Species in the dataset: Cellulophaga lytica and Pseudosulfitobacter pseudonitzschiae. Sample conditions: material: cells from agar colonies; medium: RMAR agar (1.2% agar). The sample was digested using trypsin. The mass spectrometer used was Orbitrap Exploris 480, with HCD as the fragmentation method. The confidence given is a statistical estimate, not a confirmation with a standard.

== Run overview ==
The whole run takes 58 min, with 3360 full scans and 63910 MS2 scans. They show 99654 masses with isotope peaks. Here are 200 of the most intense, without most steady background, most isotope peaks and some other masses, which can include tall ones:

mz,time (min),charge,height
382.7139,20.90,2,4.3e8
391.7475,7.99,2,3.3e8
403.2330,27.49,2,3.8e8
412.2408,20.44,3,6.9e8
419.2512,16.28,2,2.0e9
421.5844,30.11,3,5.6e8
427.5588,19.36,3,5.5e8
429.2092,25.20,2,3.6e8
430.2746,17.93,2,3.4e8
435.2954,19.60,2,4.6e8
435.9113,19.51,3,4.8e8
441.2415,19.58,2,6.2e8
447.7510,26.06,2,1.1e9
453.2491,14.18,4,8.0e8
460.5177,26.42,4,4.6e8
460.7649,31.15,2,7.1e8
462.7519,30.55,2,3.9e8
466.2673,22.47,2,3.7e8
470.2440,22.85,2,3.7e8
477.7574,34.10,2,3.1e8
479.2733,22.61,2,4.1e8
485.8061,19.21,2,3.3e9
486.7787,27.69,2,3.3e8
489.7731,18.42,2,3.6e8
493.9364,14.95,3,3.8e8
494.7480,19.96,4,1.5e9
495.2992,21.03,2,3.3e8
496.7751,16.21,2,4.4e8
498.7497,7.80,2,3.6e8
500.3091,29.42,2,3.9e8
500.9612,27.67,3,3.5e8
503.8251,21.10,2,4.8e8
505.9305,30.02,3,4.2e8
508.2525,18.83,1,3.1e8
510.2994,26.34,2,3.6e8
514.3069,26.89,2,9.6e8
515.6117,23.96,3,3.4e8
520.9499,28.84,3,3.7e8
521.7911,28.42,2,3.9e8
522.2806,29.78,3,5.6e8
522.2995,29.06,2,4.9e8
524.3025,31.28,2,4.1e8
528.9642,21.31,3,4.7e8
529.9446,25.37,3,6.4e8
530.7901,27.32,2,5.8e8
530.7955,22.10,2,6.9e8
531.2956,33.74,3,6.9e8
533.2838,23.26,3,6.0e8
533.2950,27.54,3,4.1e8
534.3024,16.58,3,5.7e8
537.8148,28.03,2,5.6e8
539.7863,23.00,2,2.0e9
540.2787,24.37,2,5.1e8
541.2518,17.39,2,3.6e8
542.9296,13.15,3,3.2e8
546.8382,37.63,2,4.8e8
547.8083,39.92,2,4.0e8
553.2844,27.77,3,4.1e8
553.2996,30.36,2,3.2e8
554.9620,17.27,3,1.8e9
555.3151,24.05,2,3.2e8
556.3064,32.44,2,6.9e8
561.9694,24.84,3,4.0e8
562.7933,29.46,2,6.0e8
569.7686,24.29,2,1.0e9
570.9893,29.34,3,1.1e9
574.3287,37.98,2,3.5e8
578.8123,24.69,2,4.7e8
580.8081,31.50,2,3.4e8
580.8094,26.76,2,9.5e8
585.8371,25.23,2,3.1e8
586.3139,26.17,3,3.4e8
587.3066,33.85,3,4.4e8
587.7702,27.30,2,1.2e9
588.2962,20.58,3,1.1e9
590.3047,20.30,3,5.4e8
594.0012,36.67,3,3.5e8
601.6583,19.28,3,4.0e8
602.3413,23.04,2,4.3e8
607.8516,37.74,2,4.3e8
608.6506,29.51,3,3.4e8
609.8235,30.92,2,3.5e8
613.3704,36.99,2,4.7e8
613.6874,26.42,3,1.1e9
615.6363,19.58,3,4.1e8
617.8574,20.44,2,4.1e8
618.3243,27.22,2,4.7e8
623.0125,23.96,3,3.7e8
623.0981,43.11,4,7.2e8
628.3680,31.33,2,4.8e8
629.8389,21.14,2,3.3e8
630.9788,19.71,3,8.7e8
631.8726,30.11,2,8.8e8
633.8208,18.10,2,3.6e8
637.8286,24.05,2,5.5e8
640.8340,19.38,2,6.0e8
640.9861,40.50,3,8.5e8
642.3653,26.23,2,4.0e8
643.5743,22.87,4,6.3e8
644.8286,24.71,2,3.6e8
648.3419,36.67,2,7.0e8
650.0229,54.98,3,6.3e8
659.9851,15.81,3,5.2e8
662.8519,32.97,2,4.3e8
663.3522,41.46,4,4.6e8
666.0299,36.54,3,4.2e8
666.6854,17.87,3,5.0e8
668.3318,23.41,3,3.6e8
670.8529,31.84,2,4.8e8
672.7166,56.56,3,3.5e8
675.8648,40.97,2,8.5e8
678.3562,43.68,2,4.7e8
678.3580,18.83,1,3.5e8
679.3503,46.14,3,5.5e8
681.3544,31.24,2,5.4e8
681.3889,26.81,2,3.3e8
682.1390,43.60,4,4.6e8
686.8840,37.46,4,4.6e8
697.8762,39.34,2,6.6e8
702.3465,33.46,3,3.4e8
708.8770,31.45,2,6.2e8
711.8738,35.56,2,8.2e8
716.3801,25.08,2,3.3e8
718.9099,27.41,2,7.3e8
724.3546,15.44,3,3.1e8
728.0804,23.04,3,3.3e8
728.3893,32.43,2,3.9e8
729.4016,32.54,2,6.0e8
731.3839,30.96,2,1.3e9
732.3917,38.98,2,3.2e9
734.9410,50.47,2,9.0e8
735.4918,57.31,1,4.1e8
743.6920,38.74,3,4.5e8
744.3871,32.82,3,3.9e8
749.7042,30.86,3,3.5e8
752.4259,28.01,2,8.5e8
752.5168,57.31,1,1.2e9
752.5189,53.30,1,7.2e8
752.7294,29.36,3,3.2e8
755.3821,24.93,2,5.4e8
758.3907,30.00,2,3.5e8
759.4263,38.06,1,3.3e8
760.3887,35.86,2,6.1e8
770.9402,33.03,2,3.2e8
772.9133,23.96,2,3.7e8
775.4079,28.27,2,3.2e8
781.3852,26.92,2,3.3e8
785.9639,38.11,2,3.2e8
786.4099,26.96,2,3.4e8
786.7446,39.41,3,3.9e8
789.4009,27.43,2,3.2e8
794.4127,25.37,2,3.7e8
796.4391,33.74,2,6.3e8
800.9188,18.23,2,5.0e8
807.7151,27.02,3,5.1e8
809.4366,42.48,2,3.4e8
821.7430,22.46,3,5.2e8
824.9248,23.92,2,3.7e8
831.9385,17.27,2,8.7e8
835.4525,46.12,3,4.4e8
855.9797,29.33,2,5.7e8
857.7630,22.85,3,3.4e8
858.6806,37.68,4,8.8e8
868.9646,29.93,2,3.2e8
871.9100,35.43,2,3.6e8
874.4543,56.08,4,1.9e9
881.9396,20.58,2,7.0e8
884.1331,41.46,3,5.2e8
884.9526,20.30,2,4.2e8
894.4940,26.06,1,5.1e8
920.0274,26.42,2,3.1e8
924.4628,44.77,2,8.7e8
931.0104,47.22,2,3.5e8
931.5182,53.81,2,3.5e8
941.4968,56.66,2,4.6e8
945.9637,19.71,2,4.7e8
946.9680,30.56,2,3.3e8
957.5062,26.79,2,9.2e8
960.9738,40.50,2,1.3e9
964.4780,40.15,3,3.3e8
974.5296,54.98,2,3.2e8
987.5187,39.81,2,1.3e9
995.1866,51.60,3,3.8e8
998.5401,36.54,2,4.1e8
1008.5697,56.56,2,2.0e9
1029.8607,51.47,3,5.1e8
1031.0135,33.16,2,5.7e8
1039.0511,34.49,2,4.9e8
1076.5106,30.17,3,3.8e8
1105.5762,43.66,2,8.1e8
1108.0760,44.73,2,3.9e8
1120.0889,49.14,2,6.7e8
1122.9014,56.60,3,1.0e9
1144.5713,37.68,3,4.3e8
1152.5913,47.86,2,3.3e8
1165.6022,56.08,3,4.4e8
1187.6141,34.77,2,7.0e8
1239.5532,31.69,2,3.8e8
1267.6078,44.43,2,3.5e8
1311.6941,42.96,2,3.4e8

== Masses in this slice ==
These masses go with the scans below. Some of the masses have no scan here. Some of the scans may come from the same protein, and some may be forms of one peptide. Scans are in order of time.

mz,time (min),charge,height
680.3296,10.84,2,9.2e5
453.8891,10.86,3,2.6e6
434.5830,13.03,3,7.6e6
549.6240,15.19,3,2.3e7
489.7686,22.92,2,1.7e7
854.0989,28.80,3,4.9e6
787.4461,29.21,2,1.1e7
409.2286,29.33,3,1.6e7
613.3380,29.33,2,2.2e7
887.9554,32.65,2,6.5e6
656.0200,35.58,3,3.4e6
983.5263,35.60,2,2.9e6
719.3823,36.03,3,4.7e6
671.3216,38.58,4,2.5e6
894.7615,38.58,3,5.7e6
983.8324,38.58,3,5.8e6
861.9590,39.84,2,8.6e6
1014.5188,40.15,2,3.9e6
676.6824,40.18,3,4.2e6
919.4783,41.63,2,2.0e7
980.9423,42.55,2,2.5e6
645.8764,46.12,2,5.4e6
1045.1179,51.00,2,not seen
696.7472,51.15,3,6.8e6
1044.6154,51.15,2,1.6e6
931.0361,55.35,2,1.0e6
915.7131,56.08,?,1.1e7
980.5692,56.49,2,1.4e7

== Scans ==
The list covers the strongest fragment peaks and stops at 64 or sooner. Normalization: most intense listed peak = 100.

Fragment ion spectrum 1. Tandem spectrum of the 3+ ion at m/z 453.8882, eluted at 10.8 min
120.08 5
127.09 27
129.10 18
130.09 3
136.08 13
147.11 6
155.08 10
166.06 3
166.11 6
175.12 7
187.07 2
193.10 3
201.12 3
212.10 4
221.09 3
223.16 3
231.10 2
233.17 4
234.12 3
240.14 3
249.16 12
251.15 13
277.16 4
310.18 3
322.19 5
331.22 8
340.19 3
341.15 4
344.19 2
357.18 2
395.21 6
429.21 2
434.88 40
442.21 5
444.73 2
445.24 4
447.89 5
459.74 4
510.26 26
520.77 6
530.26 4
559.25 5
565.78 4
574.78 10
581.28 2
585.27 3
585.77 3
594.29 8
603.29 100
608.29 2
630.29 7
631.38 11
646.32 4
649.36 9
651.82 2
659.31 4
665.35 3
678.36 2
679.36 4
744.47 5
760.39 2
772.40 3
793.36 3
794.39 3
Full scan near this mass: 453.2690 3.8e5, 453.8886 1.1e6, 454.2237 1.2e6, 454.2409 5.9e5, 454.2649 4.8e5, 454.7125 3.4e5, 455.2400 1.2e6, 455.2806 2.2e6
Labelled peaks:
mz,ion
603.29,y10^2
434.88,y11^3
127.09,a2
510.26,y8^2
155.08,b2
574.78,y9^2
331.22,y2
594.29,y10-H2O^2
175.12,y1
395.21,y6^2
166.11,y2^2
447.89,p-H2O^3
459.74,y7^2
659.31,y5-NH3
565.78,y9-H2O^2
212.10,b3
530.26,y4-NH3
772.40,y6-NH3
187.07,internal GE
651.82,y11^2
231.10,internal ET
Best candidate: GPGETEIETDRR
Estimated confidence: firm, 99%
From: GTPase HflX (hflX, F0R9R2)

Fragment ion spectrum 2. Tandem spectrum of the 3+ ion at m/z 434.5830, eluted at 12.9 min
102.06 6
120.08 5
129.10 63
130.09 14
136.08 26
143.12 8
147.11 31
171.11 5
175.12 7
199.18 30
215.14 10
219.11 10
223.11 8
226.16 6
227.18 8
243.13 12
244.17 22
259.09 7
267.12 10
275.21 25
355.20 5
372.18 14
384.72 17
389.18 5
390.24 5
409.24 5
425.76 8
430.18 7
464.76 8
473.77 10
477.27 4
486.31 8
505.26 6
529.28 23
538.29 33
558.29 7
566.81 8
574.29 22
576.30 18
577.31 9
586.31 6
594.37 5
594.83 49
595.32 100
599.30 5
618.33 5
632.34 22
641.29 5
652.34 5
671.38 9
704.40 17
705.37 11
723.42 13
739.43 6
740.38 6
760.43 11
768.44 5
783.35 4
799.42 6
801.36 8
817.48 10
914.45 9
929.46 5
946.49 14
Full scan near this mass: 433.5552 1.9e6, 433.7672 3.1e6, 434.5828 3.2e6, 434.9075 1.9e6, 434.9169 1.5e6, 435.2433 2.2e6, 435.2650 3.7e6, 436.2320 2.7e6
Labelled peaks:
mz,ion
129.10,y1-H2O
594.83,y10^2
538.29,y9^2
147.11,y1
199.18,a2
275.21,y2
529.28,y9-H2O^2
576.30,y5
704.40,y6
130.09,y1-NH3
372.18,internal LEE
473.77,y8^2
817.48,y7
227.18,b2
464.76,y8-H2O^2
558.29,y5-H2O
505.26,y4
102.06,immonium E
586.31,y10-NH3^2
390.24,y3
409.24,y7^2
Best candidate: ILEEIKADDKK
Estimated confidence: firm, 99%
From: GTPase HflX (hflX, F0R9R2)

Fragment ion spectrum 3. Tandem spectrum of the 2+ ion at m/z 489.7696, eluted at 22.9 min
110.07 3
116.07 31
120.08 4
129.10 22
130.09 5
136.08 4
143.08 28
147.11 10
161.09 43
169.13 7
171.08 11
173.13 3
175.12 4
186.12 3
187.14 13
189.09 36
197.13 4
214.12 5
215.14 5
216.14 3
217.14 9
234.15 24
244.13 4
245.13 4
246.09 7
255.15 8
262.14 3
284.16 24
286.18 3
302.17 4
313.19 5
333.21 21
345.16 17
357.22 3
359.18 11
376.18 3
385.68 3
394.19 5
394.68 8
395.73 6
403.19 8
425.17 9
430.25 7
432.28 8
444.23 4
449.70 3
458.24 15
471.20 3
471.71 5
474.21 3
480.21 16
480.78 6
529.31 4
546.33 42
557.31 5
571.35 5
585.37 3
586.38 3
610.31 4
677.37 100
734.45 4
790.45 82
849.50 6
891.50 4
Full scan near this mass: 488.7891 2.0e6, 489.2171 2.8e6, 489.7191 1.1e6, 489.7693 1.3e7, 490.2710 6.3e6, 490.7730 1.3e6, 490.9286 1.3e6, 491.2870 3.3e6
Labelled peaks:
mz,ion
677.37,y6
790.45,y7
161.09,a2
546.33,y5
189.09,b2
234.15,y2
284.16,b3-H2O
129.10,y1-H2O
333.21,y3
345.16,internal MNV
458.24,internal LMNV
187.14,internal TL-CO
359.18,internal LMN
171.08,b2-H2O
147.11,y1
217.14,internal LM-CO
432.28,y4
246.09,internal MN
395.73,y7^2
214.12,internal NV
313.19,internal NVV
215.14,internal TL
130.09,y1-NH3
891.50,y8
245.13,internal LM
302.17,b3
197.13,internal TL-H2O
216.14,y2-H2O
186.12,internal NV-CO
286.18,internal VVS
Best candidate: STLMNVVSK
Estimated confidence: firm, 99%
From: GTPase HflX (hflX, F0R9R2)

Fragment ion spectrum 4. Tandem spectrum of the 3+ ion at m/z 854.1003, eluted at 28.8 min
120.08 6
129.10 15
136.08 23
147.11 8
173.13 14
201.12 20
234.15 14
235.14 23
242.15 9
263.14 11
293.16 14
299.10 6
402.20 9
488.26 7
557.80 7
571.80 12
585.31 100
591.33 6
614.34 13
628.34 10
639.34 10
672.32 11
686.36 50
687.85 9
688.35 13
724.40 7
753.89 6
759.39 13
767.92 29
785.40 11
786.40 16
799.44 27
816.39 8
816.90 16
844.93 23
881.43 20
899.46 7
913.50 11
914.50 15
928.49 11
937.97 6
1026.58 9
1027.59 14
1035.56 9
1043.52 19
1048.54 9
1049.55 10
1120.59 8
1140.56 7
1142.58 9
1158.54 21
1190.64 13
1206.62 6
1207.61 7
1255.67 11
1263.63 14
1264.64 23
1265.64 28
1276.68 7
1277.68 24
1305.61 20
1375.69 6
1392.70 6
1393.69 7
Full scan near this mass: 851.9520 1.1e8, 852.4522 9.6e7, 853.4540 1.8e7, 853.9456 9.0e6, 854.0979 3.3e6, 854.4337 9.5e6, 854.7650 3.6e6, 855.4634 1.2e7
Labelled peaks:
mz,ion
585.31,y5
686.36,y6
799.44,y7
235.14,a2
136.08,immonium Y
1158.54,y10
881.43,b15^2
1305.61,y11
1043.52,b9
816.90,b14^2
293.16,y5^2
759.39,b13^2
571.80,b10^2
1255.67,b11
263.14,b2
928.49,y8
628.34,b11^2
1142.58,b10
899.46,b7
1140.56,y20-H2O^2
488.26,y4
120.08,immonium F
937.97,b16^2
Best candidate: YVEEHKIGSVIFDDELTPGQQR
Estimated confidence: firm, 99%
From: GTPase HflX (hflX, F0R9R2)

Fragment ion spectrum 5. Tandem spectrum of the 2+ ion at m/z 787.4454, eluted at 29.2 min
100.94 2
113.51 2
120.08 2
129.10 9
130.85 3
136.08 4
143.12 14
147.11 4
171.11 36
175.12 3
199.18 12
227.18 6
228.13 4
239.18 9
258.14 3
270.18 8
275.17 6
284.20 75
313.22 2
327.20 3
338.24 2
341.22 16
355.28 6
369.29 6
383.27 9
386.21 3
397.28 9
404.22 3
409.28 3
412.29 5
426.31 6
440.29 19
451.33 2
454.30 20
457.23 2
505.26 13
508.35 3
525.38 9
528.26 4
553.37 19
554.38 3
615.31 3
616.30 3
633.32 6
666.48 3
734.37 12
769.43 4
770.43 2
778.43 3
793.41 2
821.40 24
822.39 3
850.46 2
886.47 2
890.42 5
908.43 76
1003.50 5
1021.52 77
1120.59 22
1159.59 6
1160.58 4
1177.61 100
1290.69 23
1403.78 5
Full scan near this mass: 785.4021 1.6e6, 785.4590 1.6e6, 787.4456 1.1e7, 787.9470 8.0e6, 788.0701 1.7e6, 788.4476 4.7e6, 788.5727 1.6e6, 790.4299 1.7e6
Labelled peaks:
mz,ion
1177.61,y11
1021.52,y9
908.43,y8
284.20,b3
171.11,b2
821.40,y7
1290.69,y12
1120.59,y10
454.30,b5
553.37,b6
143.12,a2
505.26,y4
734.37,y6
199.18,internal LI-CO
129.10,y1-H2O
525.38,a6
383.27,internal VLIG
397.28,b4
270.18,internal IGV
426.31,a5
633.32,y5
275.17,y2
1159.59,y11-H2O
227.18,internal LI
1403.78,y13
890.42,y8-H2O
1003.50,y9-H2O
147.11,y1
1160.58,y11-NH3
404.22,y3
386.21,y3-H2O
616.30,y5-NH3
258.14,y2-NH3
778.43,p-H2O^2
615.31,y5-H2O
Best candidate: AVLIGVISSTQTEQK
Estimated confidence: firm, 99%
From: GTPase HflX (hflX, F0R9R2)

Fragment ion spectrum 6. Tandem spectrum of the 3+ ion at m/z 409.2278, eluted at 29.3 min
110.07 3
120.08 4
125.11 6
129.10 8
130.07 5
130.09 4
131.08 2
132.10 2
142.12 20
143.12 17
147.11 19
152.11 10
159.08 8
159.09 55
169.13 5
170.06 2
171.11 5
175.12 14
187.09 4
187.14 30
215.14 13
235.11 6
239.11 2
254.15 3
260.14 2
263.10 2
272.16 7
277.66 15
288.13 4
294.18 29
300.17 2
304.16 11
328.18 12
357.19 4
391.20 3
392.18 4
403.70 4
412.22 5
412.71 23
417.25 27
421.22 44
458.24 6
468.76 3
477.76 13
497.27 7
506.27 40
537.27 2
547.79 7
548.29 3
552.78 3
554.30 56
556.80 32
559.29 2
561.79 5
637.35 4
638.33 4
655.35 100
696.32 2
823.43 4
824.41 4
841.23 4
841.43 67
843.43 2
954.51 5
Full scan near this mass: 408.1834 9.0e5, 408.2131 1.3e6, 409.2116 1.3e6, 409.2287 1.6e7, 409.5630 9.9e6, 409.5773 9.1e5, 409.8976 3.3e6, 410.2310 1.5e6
Labelled peaks:
mz,ion
655.35,y5
841.43,y6
554.30,y4
159.09,immonium W
421.22,y6^2
506.27,y8^2
556.80,y9^2
187.14,a2
417.25,y3
412.71,y6-NH3^2
143.12,internal GL-CO
277.66,y4^2
175.12,y1
477.76,y7^2
215.14,b2
328.18,y5^2
304.16,y2
159.08,internal TG
272.16,b3
497.27,y8-H2O^2
547.79,y9-H2O^2
458.24,internal TGLW
412.22,y6-H2O^2
954.51,y7
171.11,internal GL
824.41,y6-NH3
288.13,internal WT
357.19,internal GLW
823.43,y6-H2O
638.33,y5-NH3
637.35,y5-H2O
548.29,y9-NH3^2
468.76,y7-H2O^2
110.07,immonium H
254.15,b3-H2O
131.08,internal TG-CO
537.27,y4-NH3
300.17,internal LW
239.11,internal TH
260.14,internal WT-CO
Best candidate: LTGLWTHLER
Estimated confidence: firm, 99%
From: GTPase HflX (hflX, F0R9R2)

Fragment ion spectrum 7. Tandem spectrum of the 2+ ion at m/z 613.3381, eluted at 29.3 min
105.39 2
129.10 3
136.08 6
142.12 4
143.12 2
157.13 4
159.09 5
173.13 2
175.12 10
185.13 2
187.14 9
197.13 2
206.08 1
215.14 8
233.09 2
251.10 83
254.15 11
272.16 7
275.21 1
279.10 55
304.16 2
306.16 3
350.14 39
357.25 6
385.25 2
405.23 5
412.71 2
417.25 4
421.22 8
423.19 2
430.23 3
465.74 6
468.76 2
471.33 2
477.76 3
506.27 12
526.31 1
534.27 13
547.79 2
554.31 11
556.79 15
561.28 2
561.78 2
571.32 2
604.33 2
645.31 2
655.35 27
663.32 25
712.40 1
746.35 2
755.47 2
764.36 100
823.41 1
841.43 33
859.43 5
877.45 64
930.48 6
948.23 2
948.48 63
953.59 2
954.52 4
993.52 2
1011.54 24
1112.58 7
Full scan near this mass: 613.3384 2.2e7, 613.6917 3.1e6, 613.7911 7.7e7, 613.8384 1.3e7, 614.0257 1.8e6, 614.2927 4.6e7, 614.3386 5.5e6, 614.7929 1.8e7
Same neutral mass as scan 6, in a different charge state and at about the same time. Shared peaks include that scan's y4, y5, y6, y6^2, y7, y7^2, y8^2 and y9^2.
Labelled peaks:
mz,ion
841.43,y6
655.35,y5
1011.54,y8
556.79,y9^2
506.27,y8^2
254.15,b3-H2O
554.31,y4
175.12,y1
187.14,a2
215.14,b2
421.22,y6^2
272.16,b3
1112.58,y9
357.25,a4
159.09,immonium W
417.25,y3
954.52,y7
477.76,y7^2
304.16,y2
604.33,p-H2O^2
547.79,y9-H2O^2
197.13,b2-H2O
412.71,y6-NH3^2
468.76,y7-H2O^2
571.32,b5
993.52,y8-H2O
385.25,b4
823.41,y6-H2O
Best candidate: LTGLWTHLER
Estimated confidence: firm, 99%
From: GTPase HflX (hflX, F0R9R2)
Probably mixed in: DYALTEEVMR [z=2] - b2 279.10, y2 306.16, b3 350.14, y3 405.23, y4 534.27, y5 663.32, y6 764.36, y7 877.45, y8 948.48

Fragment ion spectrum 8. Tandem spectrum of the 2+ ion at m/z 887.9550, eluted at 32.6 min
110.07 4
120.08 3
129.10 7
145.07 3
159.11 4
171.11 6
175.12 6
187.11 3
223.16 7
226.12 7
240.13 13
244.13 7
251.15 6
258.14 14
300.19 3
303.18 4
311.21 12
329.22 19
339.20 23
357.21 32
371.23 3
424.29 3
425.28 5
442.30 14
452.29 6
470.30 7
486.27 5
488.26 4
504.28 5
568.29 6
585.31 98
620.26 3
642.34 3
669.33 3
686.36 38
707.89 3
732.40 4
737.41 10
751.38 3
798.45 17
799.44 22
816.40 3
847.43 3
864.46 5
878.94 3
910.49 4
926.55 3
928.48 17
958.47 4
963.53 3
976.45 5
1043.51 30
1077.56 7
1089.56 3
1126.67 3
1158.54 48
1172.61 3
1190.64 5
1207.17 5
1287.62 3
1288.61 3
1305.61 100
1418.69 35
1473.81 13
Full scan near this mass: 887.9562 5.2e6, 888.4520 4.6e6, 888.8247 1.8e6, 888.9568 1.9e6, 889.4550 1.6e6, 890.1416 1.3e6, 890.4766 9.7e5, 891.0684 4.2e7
Relative to scan 4, the neutral mass is about 785.38 Da lighter. Recurring here: scan 4's y4, y5, y6, y7, y8, y10 and y11. Moved by the same mass: that scan's b11 to 470.30 (b5 here).
Labelled peaks:
mz,ion
1305.61,y11
585.31,y5
1158.54,y10
686.36,y6
1418.69,y12
357.21,b4
1043.51,y9
339.20,b4-H2O
799.44,y7
329.22,a4
928.48,y8
442.30,a5
258.14,b3
240.13,b3-H2O
226.12,internal GSV-H2O
470.30,b5
244.13,internal GSV
175.12,y1
568.29,y5-NH3
171.11,b2
452.29,b5-H2O
976.45,b9
159.11,internal SV-CO
303.18,y2
488.26,y4
120.08,immonium F
878.94,p-H2O^2
669.33,y6-NH3
187.11,internal SV
300.19,internal SVI
Best candidate: IGSVIFDDELTPGQQR
Estimated confidence: firm, 99%
From: GTPase HflX (hflX, F0R9R2)
Probably mixed in: HITVNGELVNIPSYSLKPGDVVGVR [z=3] - b2 251.15, b7 751.38, y8 798.45, b8 864.46, y9 926.55, b9 963.53, y14 1473.81

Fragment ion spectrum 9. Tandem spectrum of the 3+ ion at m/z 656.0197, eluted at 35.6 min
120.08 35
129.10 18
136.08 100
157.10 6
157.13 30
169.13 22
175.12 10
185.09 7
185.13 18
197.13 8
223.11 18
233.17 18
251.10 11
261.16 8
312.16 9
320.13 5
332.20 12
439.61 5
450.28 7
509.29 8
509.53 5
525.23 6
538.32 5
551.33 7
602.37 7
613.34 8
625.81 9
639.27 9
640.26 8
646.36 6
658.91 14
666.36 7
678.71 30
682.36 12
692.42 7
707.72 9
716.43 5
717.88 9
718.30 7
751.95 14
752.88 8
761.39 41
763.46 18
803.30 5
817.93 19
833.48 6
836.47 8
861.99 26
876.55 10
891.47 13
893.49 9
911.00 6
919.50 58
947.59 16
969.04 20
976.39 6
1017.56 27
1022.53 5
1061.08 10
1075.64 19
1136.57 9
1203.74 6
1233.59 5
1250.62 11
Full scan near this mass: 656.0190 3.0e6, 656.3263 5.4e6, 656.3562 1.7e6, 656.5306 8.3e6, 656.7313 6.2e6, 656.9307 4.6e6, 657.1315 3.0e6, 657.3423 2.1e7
Labelled peaks:
mz,ion
761.39,y13^2
120.08,immonium F
157.13,a2
817.93,y14^2
129.10,y1-H2O
185.13,b2
891.47,y15^2
332.20,b3
682.36,y11^2
1250.62,y10
717.88,y12^2
893.49,y7
625.81,y10^2
1136.57,y9
752.88,y13-NH3^2
450.28,y3
551.33,y4
666.36,y5
716.43,b7
1233.59,y10-NH3
1022.53,y8
Best candidate: ALFISALNNENLDTFRK
Estimated confidence: firm, 99%
From: GTPase HflX (hflX, F0R9R2)

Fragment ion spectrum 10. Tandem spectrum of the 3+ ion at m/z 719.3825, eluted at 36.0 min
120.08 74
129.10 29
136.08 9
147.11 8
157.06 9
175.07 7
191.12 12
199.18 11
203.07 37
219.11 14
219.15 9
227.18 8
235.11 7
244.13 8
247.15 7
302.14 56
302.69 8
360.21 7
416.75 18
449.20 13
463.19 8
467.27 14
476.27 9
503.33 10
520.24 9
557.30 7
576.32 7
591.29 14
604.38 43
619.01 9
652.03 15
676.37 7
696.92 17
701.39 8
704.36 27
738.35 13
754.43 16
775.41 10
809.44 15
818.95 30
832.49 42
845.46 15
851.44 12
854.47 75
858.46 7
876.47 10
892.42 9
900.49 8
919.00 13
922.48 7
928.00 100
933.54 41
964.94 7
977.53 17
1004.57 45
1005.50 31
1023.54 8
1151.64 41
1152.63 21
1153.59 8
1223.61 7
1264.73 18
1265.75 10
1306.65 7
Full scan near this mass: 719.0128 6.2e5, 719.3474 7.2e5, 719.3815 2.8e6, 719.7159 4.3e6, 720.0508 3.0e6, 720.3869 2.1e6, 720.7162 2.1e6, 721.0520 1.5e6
Labelled peaks:
mz,ion
928.00,y16^2
854.47,y15^2
120.08,immonium F
302.14,b3
1004.57,y9
604.38,y5
832.49,y7
933.54,y8
1151.64,y10
203.07,b2
1005.50,b9
818.95,y14^2
129.10,y1-H2O
1264.73,y11
416.75,y7^2
696.92,y12^2
977.53,y17^2
754.43,y13^2
652.03,y17^3
845.46,y15-H2O^2
467.27,y8^2
219.11,internal FA
919.00,y16-H2O^2
449.20,b4
191.12,internal FA-CO
503.33,y4
619.01,y16^3
520.24,b5
219.15,internal VF-CO
244.13,internal DK
147.11,y1
463.19,internal FAED
302.69,y5^2
701.39,y6-H2O
175.07,a2
247.15,internal VF
360.21,y6^2
1223.61,b11
1306.65,b12-H2O
576.32,y10^2
Best candidate: SDVFAEDKLFATLDTTVRK
Estimated confidence: firm, 99%
From: GTPase HflX (hflX, F0R9R2)

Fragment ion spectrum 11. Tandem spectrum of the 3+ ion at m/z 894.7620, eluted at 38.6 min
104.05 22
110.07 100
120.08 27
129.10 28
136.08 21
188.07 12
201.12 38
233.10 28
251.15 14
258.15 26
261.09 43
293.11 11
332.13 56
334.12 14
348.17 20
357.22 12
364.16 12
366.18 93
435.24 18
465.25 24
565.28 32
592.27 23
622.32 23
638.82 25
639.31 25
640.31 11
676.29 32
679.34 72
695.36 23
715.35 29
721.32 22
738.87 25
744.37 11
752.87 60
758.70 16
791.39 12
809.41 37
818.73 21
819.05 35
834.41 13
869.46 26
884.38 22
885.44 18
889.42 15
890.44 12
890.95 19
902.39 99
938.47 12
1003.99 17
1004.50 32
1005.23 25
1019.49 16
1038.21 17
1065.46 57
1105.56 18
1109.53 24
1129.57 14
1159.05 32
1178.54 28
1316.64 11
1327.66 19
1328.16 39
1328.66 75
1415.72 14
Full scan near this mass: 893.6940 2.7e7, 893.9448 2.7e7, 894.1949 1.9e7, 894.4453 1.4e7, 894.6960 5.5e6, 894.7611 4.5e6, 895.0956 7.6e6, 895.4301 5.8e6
Labelled peaks:
mz,ion
110.07,immonium H
902.39,y7
366.18,b3
679.34,b11^2
752.87,b12^2
1065.46,y8
201.12,a2
809.41,b13^2
819.05,y19^3 M+1
1159.05,y18^2
676.29,y5
1178.54,y9
120.08,immonium F
869.46,b7
1109.53,y17^2
465.25,b4
622.32,b10^2
592.27,internal PEHLD
721.32,internal PEHLDE
884.38,y7-H2O
136.08,immonium Y
818.73,y19^3
348.17,b3-H2O
890.95,b14^2
435.24,b7^2
1003.99,b16^2
1129.57,b9
251.15,internal IH
364.16,internal PEH
293.11,y2-H2O
Best candidate: DIHVTRFPYNNFLYPEHLDEY
Estimated confidence: firm, 99%
From: GTPase HflX (hflX, F0R9R2)

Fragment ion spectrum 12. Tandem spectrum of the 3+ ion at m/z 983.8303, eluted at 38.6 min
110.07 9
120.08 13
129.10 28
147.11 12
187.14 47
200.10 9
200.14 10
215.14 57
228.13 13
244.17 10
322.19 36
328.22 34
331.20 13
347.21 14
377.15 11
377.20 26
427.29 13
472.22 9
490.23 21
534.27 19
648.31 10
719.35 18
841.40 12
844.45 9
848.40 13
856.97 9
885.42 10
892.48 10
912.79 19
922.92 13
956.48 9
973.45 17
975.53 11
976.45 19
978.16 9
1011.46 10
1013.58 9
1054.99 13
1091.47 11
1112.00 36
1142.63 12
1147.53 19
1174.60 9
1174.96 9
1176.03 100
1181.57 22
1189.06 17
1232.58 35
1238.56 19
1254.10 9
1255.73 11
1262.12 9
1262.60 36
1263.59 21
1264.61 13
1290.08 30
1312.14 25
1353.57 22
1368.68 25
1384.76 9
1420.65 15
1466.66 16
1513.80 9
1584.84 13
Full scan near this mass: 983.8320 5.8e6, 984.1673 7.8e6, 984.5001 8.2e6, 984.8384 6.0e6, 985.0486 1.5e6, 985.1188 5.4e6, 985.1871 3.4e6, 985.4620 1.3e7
Labelled peaks:
mz,ion
215.14,b2
187.14,a2
328.22,b3
129.10,y1-H2O
377.20,y3
1263.59,y11
120.08,immonium F
427.29,b4
147.11,y1
110.07,immonium H
978.16,p-NH3^3
1262.12,y21^2
Best candidate: TIIVFNKIDQFTHETIDDDDLVTEK
Estimated confidence: good, 90%
From: GTPase HflX (hflX, F0R9R2)

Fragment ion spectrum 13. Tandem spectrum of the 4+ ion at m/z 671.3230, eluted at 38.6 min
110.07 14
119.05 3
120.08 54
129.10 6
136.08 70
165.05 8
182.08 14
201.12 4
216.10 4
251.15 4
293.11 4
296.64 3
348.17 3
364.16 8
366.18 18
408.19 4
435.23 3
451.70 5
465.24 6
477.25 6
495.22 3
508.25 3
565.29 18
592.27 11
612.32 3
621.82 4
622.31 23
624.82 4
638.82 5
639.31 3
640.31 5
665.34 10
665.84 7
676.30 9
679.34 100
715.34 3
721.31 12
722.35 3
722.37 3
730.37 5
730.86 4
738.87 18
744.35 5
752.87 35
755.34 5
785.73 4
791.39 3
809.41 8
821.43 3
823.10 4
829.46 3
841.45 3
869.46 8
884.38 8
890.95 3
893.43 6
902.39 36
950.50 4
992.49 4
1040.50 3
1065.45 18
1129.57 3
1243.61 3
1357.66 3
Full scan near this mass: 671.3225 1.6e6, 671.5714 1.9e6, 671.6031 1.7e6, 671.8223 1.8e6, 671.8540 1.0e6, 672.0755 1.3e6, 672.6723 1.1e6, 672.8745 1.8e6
Same neutral mass as scan 11, in a different charge state and at about the same time. The peaks in common include scan 11's b10^2, b11^2, b12^2, b13^2, b14^2, y5, y7 and y8.
Labelled peaks:
mz,ion
679.34,b11^2
136.08,immonium Y
120.08,immonium F
902.39,y7
752.87,b12^2
622.31,b10^2
1065.45,y8
366.18,b3
565.29,b9^2
182.08,y1
110.07,immonium H
721.31,internal PEHLDE
592.27,internal PEHLD
676.30,y5
869.46,b7
809.41,b13^2
884.38,y7-H2O
364.16,internal PEH
465.24,b4
477.25,internal PEHL
451.70,y7^2
744.35,b12-NH3^2
408.19,internal FPY
293.11,y2-H2O
201.12,a2
251.15,internal IH
1129.57,b9
495.22,internal EHLD
1357.66,b11
715.34,b17^3
791.39,b19^3
435.23,b7^2
1243.61,b10
890.95,b14^2
348.17,b3-H2O
Best candidate: DIHVTRFPYNNFLYPEHLDEY
Estimated confidence: firm, 99%
From: GTPase HflX (hflX, F0R9R2)

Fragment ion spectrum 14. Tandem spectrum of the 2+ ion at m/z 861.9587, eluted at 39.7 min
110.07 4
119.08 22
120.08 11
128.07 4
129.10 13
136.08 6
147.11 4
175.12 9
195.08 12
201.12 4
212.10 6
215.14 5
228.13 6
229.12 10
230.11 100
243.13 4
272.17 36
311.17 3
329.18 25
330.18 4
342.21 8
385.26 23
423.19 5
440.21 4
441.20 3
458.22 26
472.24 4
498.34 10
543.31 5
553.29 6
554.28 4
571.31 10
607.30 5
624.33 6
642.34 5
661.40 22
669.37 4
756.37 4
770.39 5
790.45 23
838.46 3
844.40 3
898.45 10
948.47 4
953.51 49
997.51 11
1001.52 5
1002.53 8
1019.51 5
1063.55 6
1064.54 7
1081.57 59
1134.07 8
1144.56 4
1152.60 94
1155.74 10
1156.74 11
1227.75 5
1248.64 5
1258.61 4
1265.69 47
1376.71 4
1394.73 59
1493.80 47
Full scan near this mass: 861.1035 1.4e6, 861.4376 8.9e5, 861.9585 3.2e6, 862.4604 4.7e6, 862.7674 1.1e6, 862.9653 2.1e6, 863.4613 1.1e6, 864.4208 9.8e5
Labelled peaks:
mz,ion
230.11,b2
1152.60,y9
1394.73,y11
1081.57,y8
953.51,y7
1493.80,y12
1265.69,y10
272.17,y2
458.22,b4
329.18,b3
385.26,y3
790.45,y6
661.40,y5
571.31,b5
229.12,internal VE
498.34,y4
175.12,y1
342.21,internal VEL
1064.54,y8-NH3
228.13,internal QV
212.10,b2-H2O
1063.55,y8-H2O
553.29,b5-H2O
136.08,immonium Y
624.33,b6-H2O
215.14,internal EL-CO
642.34,b6
440.21,b4-H2O
243.13,internal EL
1376.71,y11-H2O
554.28,b5-NH3
201.12,internal VE-CO
311.17,b3-H2O
441.20,b4-NH3
Best candidate: TQVELAQYEYLLPR
Estimated confidence: firm, 99%
From: GTPase HflX (hflX, F0R9R2)

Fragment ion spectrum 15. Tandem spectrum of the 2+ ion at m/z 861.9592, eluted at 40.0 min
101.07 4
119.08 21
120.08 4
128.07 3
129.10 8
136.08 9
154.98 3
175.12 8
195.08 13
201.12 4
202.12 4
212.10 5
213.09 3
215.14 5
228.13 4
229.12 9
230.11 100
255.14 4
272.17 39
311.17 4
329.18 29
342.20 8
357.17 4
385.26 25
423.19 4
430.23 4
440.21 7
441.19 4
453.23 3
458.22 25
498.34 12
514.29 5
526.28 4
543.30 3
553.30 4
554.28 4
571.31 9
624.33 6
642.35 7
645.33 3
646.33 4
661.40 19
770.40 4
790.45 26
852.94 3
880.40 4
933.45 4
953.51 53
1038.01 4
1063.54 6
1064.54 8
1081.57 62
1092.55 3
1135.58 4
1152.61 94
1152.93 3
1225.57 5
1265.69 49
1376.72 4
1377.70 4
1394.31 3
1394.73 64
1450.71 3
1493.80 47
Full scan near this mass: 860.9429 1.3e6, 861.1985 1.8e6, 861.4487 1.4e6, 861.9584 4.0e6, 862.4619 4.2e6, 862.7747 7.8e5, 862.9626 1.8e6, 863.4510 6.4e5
Same precursor as scan 14 and at about the same time. Shared peaks include scan 14's y5, y6, y7, y8, y9, y10, y11 and y12.
Labelled peaks:
mz,ion
230.11,b2
1152.61,y9
1394.73,y11
1081.57,y8
953.51,y7
1265.69,y10
1493.80,y12
272.17,y2
329.18,b3
790.45,y6
458.22,b4
385.26,y3
661.40,y5
498.34,y4
136.08,immonium Y
571.31,b5
229.12,internal VE
342.20,internal VEL
1064.54,y8-NH3
175.12,y1
642.35,b6
440.21,b4-H2O
624.33,b6-H2O
212.10,b2-H2O
1225.57,b10
770.40,b7
553.30,b5-H2O
101.07,immonium Q
201.12,internal VE-CO
1376.72,y11-H2O
202.12,a2
255.14,y2-NH3
357.17,internal QVE
430.23,a4
1135.58,y9-NH3
1377.70,y11-NH3
228.13,internal QV
311.17,b3-H2O
554.28,b5-NH3
441.19,b4-NH3
213.09,b2-NH3
Best candidate: TQVELAQYEYLLPR
Estimated confidence: firm, 99%
From: GTPase HflX (hflX, F0R9R2)

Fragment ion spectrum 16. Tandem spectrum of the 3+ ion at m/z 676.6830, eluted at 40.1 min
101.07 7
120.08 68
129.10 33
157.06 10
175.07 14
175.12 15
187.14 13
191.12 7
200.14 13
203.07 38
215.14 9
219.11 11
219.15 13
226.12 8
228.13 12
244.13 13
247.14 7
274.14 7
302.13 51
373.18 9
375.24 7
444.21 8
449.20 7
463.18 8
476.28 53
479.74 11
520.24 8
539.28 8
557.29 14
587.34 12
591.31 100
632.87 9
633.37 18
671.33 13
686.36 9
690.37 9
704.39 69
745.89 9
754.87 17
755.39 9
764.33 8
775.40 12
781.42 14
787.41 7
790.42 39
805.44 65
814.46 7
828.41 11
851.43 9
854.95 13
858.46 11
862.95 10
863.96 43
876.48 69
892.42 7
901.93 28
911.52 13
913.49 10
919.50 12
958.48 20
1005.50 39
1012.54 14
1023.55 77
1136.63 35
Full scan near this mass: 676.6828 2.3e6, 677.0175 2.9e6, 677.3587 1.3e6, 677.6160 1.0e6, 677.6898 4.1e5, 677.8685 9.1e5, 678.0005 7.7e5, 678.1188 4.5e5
Relative to scan 10, this peptide measures about 128.10 Da lighter. Recurring here: that scan's b2, b3, b4, b5 and b9. Moved by the same mass: scan 10's y4 to 375.24 (y3 here), y5 to 476.28 (y4 here), y8 to 805.44 (y7 here), y9 to 876.48 (y8 here), y10 to 1023.55 (y9 here).
Labelled peaks:
mz,ion
591.31,y5
1023.55,y9
876.48,y8
120.08,immonium F
805.44,y7
476.28,y4
302.13,b3
863.96,y15^2
1005.50,b9
790.42,y14^2
203.07,b2
1136.63,y10
175.12,y1
175.07,a2
781.42,y14-H2O^2
187.14,internal TL-CO
219.15,internal VF-CO
244.13,internal DK
854.95,y15-H2O^2
858.46,y8-H2O
219.11,internal FA
913.49,y16^2
215.14,internal TL
690.37,y12^2
632.87,y11^2
745.89,y13-H2O^2
520.24,b5
463.18,internal FAED
444.21,internal AEDK
191.12,internal FA-CO
247.14,internal VF
449.20,b4
274.14,a3
375.24,y3
Best candidate: SDVFAEDKLFATLDTTVR
Estimated confidence: firm, 99%
From: GTPase HflX (hflX, F0R9R2)

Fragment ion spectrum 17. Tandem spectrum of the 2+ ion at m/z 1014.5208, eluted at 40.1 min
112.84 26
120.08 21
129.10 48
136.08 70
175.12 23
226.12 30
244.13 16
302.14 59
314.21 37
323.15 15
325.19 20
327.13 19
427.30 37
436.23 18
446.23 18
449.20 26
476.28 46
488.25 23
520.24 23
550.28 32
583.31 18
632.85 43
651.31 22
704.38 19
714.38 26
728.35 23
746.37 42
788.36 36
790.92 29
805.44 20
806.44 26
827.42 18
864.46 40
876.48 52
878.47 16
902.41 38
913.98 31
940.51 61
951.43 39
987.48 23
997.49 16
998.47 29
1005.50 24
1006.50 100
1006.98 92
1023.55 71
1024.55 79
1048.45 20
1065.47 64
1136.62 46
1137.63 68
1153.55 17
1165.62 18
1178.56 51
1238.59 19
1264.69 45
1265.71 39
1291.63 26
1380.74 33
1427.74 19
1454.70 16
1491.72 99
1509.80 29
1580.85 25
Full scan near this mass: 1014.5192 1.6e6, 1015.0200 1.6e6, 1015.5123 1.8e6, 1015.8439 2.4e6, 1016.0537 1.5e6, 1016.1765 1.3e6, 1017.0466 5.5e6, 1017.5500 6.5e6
The same neutral mass as scan 16, at another charge and at about the same time. Recurring here: scan 16's b9, y1, y4, y7, y8, y9, y10 and y11^2.
Labelled peaks:
mz,ion
1024.55,y9 M+1
1023.55,y9
302.14,b3
876.48,y8
476.28,y4
1136.62,y10
632.85,y11^2
449.20,b4
1005.50,b9
520.24,b5
987.48,b9-H2O
175.12,y1
120.08,immonium F
805.44,y7
Best candidate: SDVFAEDKLFATLDTTVR
Estimated confidence: firm, 99%
From: GTPase HflX (hflX, F0R9R2)

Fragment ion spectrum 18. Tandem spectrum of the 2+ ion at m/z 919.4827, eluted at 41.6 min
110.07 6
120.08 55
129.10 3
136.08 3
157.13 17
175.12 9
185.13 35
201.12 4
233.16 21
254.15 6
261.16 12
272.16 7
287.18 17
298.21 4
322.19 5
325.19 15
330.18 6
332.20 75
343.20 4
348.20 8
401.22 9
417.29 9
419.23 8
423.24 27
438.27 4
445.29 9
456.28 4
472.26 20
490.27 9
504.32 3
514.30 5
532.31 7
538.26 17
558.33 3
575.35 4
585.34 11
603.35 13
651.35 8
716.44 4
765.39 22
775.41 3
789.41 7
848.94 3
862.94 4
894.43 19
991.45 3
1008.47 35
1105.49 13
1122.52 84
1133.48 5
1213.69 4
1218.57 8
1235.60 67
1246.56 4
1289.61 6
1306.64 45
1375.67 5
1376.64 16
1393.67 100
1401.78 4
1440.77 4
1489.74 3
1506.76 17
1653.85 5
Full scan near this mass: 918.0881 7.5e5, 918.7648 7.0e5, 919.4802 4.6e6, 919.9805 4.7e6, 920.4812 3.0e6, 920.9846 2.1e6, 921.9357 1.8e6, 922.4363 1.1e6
Against scan 9, the neutral mass is about 128.09 Da lighter. Recurring here: that scan's b2, b3 and b7. Moved by the same mass: that scan's y3 to 322.19 (y2 here), y4 to 423.24 (y3 here), y7 to 765.39 (y6 here), y8 to 894.43 (y7 here), y9 to 1008.47 (y8 here).
Labelled peaks:
mz,ion
1393.67,y12
1122.52,y9
332.20,b3
1235.60,y10
120.08,immonium F
1306.64,y11
185.13,b2
1008.47,y8
423.24,y3
765.39,y6
233.16,internal LF-CO
894.43,y7
538.26,y4
1506.76,y13
157.13,a2
1376.64,y12-NH3
603.35,b6
1105.49,y9-NH3
261.16,internal LF
585.34,b6-H2O
445.29,b4
175.12,y1
417.29,a4
651.35,y5
419.23,internal FISA
1218.57,y10-NH3
272.16,internal ISA
532.31,b5
1289.61,y11-NH3
254.15,internal ISA-H2O
1375.67,y12-H2O
322.19,y2
514.30,b5-H2O
716.44,b7
575.35,a6
201.12,internal IS
504.32,a5
991.45,y8-NH3
1489.74,y13-NH3
Best candidate: ALFISALNNENLDTFR
Estimated confidence: firm, 99%
From: GTPase HflX (hflX, F0R9R2)

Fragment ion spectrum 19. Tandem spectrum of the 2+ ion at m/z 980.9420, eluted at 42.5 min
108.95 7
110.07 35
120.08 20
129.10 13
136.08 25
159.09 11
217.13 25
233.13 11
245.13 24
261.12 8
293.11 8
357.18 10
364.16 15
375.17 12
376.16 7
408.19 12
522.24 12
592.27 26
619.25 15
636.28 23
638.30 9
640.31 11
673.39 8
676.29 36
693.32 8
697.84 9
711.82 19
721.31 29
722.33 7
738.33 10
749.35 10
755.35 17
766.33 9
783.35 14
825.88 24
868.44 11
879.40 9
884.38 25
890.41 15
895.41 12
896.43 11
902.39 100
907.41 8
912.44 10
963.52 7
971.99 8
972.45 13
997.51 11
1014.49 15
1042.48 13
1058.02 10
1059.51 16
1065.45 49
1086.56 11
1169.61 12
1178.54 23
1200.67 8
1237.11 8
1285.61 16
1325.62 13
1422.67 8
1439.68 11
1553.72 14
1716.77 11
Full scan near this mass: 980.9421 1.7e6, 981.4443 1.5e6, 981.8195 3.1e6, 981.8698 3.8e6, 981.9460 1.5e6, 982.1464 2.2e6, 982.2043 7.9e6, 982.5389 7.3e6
Against scan 13, the neutral mass is about 721.39 Da lighter. Recurring here: that scan's y5, y7 and y8. Moved by the same mass: scan 13's b11 to 636.28 (b5 here).
Labelled peaks:
mz,ion
902.39,y7
1065.45,y8
676.29,y5
110.07,immonium H
136.08,immonium Y
217.13,a2
884.38,y7-H2O
245.13,b2
825.88,b13^2
1178.54,y9
636.28,b5
120.08,immonium F
711.82,b11^2
1285.61,b10
1059.51,b8
619.25,b5-NH3
364.16,internal PEH
890.41,b14^2
1553.72,y12
783.35,b6
1042.48,b8-NH3
1325.62,y10
972.45,p-NH3^2
522.24,b4
408.19,b3
375.17,internal PYN
1439.68,y11
868.44,a7
896.43,b7
233.13,internal PY-CO
1716.77,y13
766.33,b6-NH3
879.40,b7-NH3
261.12,internal PY
293.11,y2-H2O
907.41,y14^2
1422.67,b11
376.16,internal NNF
Best candidate: FPYNNFLYPEHLDEY
Estimated confidence: firm, 99%
From: GTPase HflX (hflX, F0R9R2)

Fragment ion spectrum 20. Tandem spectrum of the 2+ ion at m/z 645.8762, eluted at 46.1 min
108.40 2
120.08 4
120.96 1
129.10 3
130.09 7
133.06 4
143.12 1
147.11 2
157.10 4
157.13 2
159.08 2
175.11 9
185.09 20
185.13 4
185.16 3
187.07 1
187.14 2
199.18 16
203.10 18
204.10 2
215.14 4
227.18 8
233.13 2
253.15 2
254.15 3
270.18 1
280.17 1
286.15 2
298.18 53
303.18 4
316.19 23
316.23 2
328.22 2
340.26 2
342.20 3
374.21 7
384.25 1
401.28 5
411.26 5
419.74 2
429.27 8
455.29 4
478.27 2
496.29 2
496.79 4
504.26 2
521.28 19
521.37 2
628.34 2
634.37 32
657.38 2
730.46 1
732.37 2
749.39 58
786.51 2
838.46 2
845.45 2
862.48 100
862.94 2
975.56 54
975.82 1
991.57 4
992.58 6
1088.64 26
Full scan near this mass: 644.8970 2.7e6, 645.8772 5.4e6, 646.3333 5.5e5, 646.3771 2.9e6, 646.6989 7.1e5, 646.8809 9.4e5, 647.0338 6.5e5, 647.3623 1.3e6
Labelled peaks:
mz,ion
862.48,y7
749.39,y6
975.56,y8
298.18,b3-H2O
634.37,y5
1088.64,y9
316.19,b3
185.09,b2-H2O
521.28,y4
203.10,b2
199.18,internal LI-CO
175.11,a2
429.27,b4
227.18,internal LI
374.21,y3
401.28,a4
411.26,b4-H2O
215.14,internal TL
120.08,immonium F
303.18,y2
455.29,internal LILD
342.20,internal ILD
286.15,y2-NH3
504.26,y4-NH3
187.14,internal TL-CO
657.38,b6
328.22,internal TLI
732.37,y6-NH3
845.45,y7-NH3
340.26,internal LIL
Best candidate: TTLILDIFAQR
Estimated confidence: firm, 99%
From: GTPase HflX (hflX, F0R9R2)

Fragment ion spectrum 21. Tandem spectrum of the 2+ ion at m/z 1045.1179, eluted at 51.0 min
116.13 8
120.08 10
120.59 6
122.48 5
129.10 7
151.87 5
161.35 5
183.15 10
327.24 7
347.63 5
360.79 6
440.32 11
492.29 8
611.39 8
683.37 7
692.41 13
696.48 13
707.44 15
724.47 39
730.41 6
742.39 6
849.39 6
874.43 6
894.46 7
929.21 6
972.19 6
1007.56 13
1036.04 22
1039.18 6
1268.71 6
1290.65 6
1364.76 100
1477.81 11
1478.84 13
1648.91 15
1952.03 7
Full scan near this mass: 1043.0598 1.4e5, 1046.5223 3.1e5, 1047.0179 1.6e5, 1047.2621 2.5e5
Labelled peaks:
mz,ion
1364.76,y12
724.47,b7
1648.91,y15
707.44,b7-NH3
696.48,a7
692.41,y6
1007.56,y9
1477.81,y13
440.32,b4
120.08,immonium F
611.39,b6
492.29,y4
327.24,b3
894.46,y8
730.41,y13-H2O^2
Best candidate: KVVLGNLPFLLSDTVGFIR with an M+1 precursor
Estimated confidence: good, 90%
From: GTPase HflX (hflX, F0R9R2)

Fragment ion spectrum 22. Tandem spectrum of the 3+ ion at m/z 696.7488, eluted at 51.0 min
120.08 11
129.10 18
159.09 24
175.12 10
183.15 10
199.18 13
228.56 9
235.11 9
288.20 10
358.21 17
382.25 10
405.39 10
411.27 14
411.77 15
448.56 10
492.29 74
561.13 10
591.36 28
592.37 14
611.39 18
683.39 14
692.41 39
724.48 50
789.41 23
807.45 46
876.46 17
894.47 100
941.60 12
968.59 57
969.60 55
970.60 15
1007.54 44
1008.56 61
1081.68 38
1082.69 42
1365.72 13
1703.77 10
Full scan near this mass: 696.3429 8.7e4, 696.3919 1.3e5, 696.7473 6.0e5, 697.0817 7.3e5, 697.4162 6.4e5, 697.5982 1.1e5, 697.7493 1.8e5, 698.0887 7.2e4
Labelled peaks:
mz,ion
894.47,y8
492.29,y4
968.59,b9
724.48,b7
807.45,y7
1007.54,y9
1082.69,b10 M+1
692.41,y6
1081.68,b10
591.36,y5
611.39,b6
876.46,y8-H2O
358.21,internal LPF
411.27,b8^2
120.08,immonium F
175.12,y1
288.20,y2
Best candidate: KVVLGNLPFLLSDTVGFIR
Estimated confidence: firm, 99%
From: GTPase HflX (hflX, F0R9R2)

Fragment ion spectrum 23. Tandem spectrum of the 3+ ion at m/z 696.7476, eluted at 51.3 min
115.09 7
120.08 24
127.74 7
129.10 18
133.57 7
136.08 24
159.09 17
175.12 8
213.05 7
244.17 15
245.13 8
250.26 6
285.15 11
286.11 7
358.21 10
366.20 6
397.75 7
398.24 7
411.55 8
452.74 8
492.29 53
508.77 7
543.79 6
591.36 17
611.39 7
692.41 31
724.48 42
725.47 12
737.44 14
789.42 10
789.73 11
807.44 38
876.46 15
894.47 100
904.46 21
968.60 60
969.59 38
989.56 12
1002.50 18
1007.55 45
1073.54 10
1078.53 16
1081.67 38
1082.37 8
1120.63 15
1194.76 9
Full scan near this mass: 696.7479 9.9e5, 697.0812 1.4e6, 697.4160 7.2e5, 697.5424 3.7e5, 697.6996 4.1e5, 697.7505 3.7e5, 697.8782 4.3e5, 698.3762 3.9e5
The same precursor as scan 22 and at about the same time. Recurring here: scan 22's b10, y1, y4, y5, y6, y7, y8 and y9.
Labelled peaks:
mz,ion
894.47,y8
968.60,b9
492.29,y4
1007.55,y9
724.48,b7
1081.67,b10
807.44,y7
692.41,y6
120.08,immonium F
591.36,y5
1120.63,y10
876.46,y8-H2O
989.56,y9-H2O
358.21,internal LPF
789.42,y7-H2O
1194.76,b11
175.12,y1
245.13,internal PF
611.39,b6
Best candidate: KVVLGNLPFLLSDTVGFIR
Estimated confidence: firm, 99%
From: GTPase HflX (hflX, F0R9R2)

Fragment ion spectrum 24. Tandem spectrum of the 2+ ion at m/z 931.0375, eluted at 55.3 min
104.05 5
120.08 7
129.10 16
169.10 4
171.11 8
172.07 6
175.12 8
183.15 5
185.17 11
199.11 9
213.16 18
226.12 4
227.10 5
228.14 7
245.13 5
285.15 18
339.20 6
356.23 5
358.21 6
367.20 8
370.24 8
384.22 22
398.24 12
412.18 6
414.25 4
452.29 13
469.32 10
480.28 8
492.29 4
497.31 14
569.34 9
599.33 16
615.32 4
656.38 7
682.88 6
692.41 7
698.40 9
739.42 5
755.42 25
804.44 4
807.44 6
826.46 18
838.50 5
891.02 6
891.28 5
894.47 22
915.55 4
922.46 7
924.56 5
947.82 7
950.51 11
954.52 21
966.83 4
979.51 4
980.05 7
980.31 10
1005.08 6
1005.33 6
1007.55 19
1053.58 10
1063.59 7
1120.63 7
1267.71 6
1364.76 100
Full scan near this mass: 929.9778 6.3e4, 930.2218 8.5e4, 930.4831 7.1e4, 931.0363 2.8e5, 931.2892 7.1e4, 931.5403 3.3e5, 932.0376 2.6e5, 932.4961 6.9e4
Relative to scan 23, the neutral mass is about 227.16 Da lighter. The peaks in common include that scan's y1, y4, y6, y7, y8, y9 and y10. Shifted by that mass: that scan's b6 to 384.22 (b4 here), b7 to 497.31 (b5 here).
Labelled peaks:
mz,ion
1364.76,y12
894.47,y8
384.22,b4
1007.55,y9
213.16,b2
285.15,internal LGN
497.31,b5
398.24,internal LGNL
185.17,a2
469.32,a5
480.28,b5-NH3
175.12,y1
171.11,internal LG
367.20,b4-NH3
120.08,immonium F
692.41,y6
1120.63,y10
228.14,internal NL
172.07,internal GN
358.21,internal LPF
1267.71,y11
807.44,y7
682.88,y12^2
245.13,internal PF
356.23,a4
739.42,y13^2
492.29,y4
Best candidate: VLGNLPFLLSDTVGFIR
Estimated confidence: firm, 99%
From: GTPase HflX (hflX, F0R9R2)

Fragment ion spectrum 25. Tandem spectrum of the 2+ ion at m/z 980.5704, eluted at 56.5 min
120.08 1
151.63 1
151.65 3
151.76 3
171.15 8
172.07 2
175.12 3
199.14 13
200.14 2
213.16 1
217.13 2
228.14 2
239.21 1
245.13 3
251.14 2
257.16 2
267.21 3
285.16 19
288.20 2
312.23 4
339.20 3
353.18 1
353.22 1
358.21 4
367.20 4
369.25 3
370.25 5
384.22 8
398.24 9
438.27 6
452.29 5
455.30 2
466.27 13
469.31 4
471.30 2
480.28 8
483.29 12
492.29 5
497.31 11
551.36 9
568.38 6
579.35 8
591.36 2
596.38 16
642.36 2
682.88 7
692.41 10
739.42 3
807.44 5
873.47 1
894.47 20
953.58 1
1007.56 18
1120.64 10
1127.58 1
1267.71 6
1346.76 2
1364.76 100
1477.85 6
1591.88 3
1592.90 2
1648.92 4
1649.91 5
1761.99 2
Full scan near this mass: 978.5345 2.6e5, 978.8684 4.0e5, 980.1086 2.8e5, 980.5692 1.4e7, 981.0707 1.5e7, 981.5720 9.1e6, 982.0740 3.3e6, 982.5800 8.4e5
Against scan 24, the neutral mass is about 99.07 Da heavier. Recurring here: that scan's y7, y8, y9, y10, y11, y12, y12^2 and y13^2. Shifted by that mass: that scan's b2 to 312.23 (b3 here), b4 to 483.29 (b5 here), b5 to 596.38 (b6 here).
Labelled peaks:
mz,ion
1364.76,y12
894.47,y8
285.16,internal LGN
1007.56,y9
596.38,b6
199.14,b2
466.27,b5-NH3
483.29,b5
692.41,y6
1120.64,y10
398.24,internal LGNL
171.15,a2
579.35,b6-NH3
384.22,internal VLGN
682.88,y12^2
1267.71,y11
1477.85,y13
568.38,a6
492.29,y4
807.44,y7
1649.91,y15 M+1
1648.92,y15
312.23,b3
358.21,internal LPF
175.12,y1
739.42,y13^2
245.13,internal PF
1591.88,y14
369.25,b4
455.30,a5
471.30,internal LPFL
228.14,internal NL
591.36,y5
288.20,y2
172.07,internal GN
1761.99,y16
217.13,internal PF-CO
120.08,immonium F
953.58,b9
213.16,internal VL
Best candidate: VVLGNLPFLLSDTVGFIR
Estimated confidence: firm, 99%
From: GTPase HflX (hflX, F0R9R2)

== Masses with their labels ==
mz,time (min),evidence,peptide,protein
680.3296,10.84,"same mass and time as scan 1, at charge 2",GPGETEIETDRR,hflX
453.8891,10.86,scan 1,GPGETEIETDRR,hflX
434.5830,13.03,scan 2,ILEEIKADDKK,hflX
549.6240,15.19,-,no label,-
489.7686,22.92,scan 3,STLMNVVSK,hflX
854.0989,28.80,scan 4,YVEEHKIGSVIFDDELTPGQQR,hflX
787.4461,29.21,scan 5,AVLIGVISSTQTEQK,hflX
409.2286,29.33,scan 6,LTGLWTHLER,hflX
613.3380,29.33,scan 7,LTGLWTHLER,hflX
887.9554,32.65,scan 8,IGSVIFDDELTPGQQR,hflX
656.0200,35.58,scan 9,ALFISALNNENLDTFRK,hflX
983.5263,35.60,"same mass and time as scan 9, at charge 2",ALFISALNNENLDTFRK,hflX
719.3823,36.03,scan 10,SDVFAEDKLFATLDTTVRK,hflX
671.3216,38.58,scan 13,DIHVTRFPYNNFLYPEHLDEY,hflX
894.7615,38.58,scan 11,DIHVTRFPYNNFLYPEHLDEY,hflX
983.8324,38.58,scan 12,TIIVFNKIDQFTHETIDDDDLVTEK,hflX
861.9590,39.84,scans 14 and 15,TQVELAQYEYLLPR,hflX
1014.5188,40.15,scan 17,SDVFAEDKLFATLDTTVR,hflX
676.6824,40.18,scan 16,SDVFAEDKLFATLDTTVR,hflX
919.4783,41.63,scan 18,ALFISALNNENLDTFR,hflX
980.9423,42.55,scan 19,FPYNNFLYPEHLDEY,hflX
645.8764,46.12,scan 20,TTLILDIFAQR,hflX
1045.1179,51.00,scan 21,KVVLGNLPFLLSDTVGFIR with an M+1 precursor,hflX
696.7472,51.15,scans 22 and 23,KVVLGNLPFLLSDTVGFIR,hflX
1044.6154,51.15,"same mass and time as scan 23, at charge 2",KVVLGNLPFLLSDTVGFIR,hflX
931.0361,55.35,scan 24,VLGNLPFLLSDTVGFIR,hflX
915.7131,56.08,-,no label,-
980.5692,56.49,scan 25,VVLGNLPFLLSDTVGFIR,hflX

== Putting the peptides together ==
- Scans 1, 2, 3, 4, 5, 6, 7, 8, 9, 10, 11, 12, 13, 14, 15, 16, 17, 18, 19, 20, 21, 22, 23, 24 and 25: 19 peptides of GTPase HflX (hflX, F0R9R2). These scans cover residues 12-26, 73-94, 108-118, 126-149, 158-169, 213-258, 302-337, 359-375 and 383-403 of its 403 residues.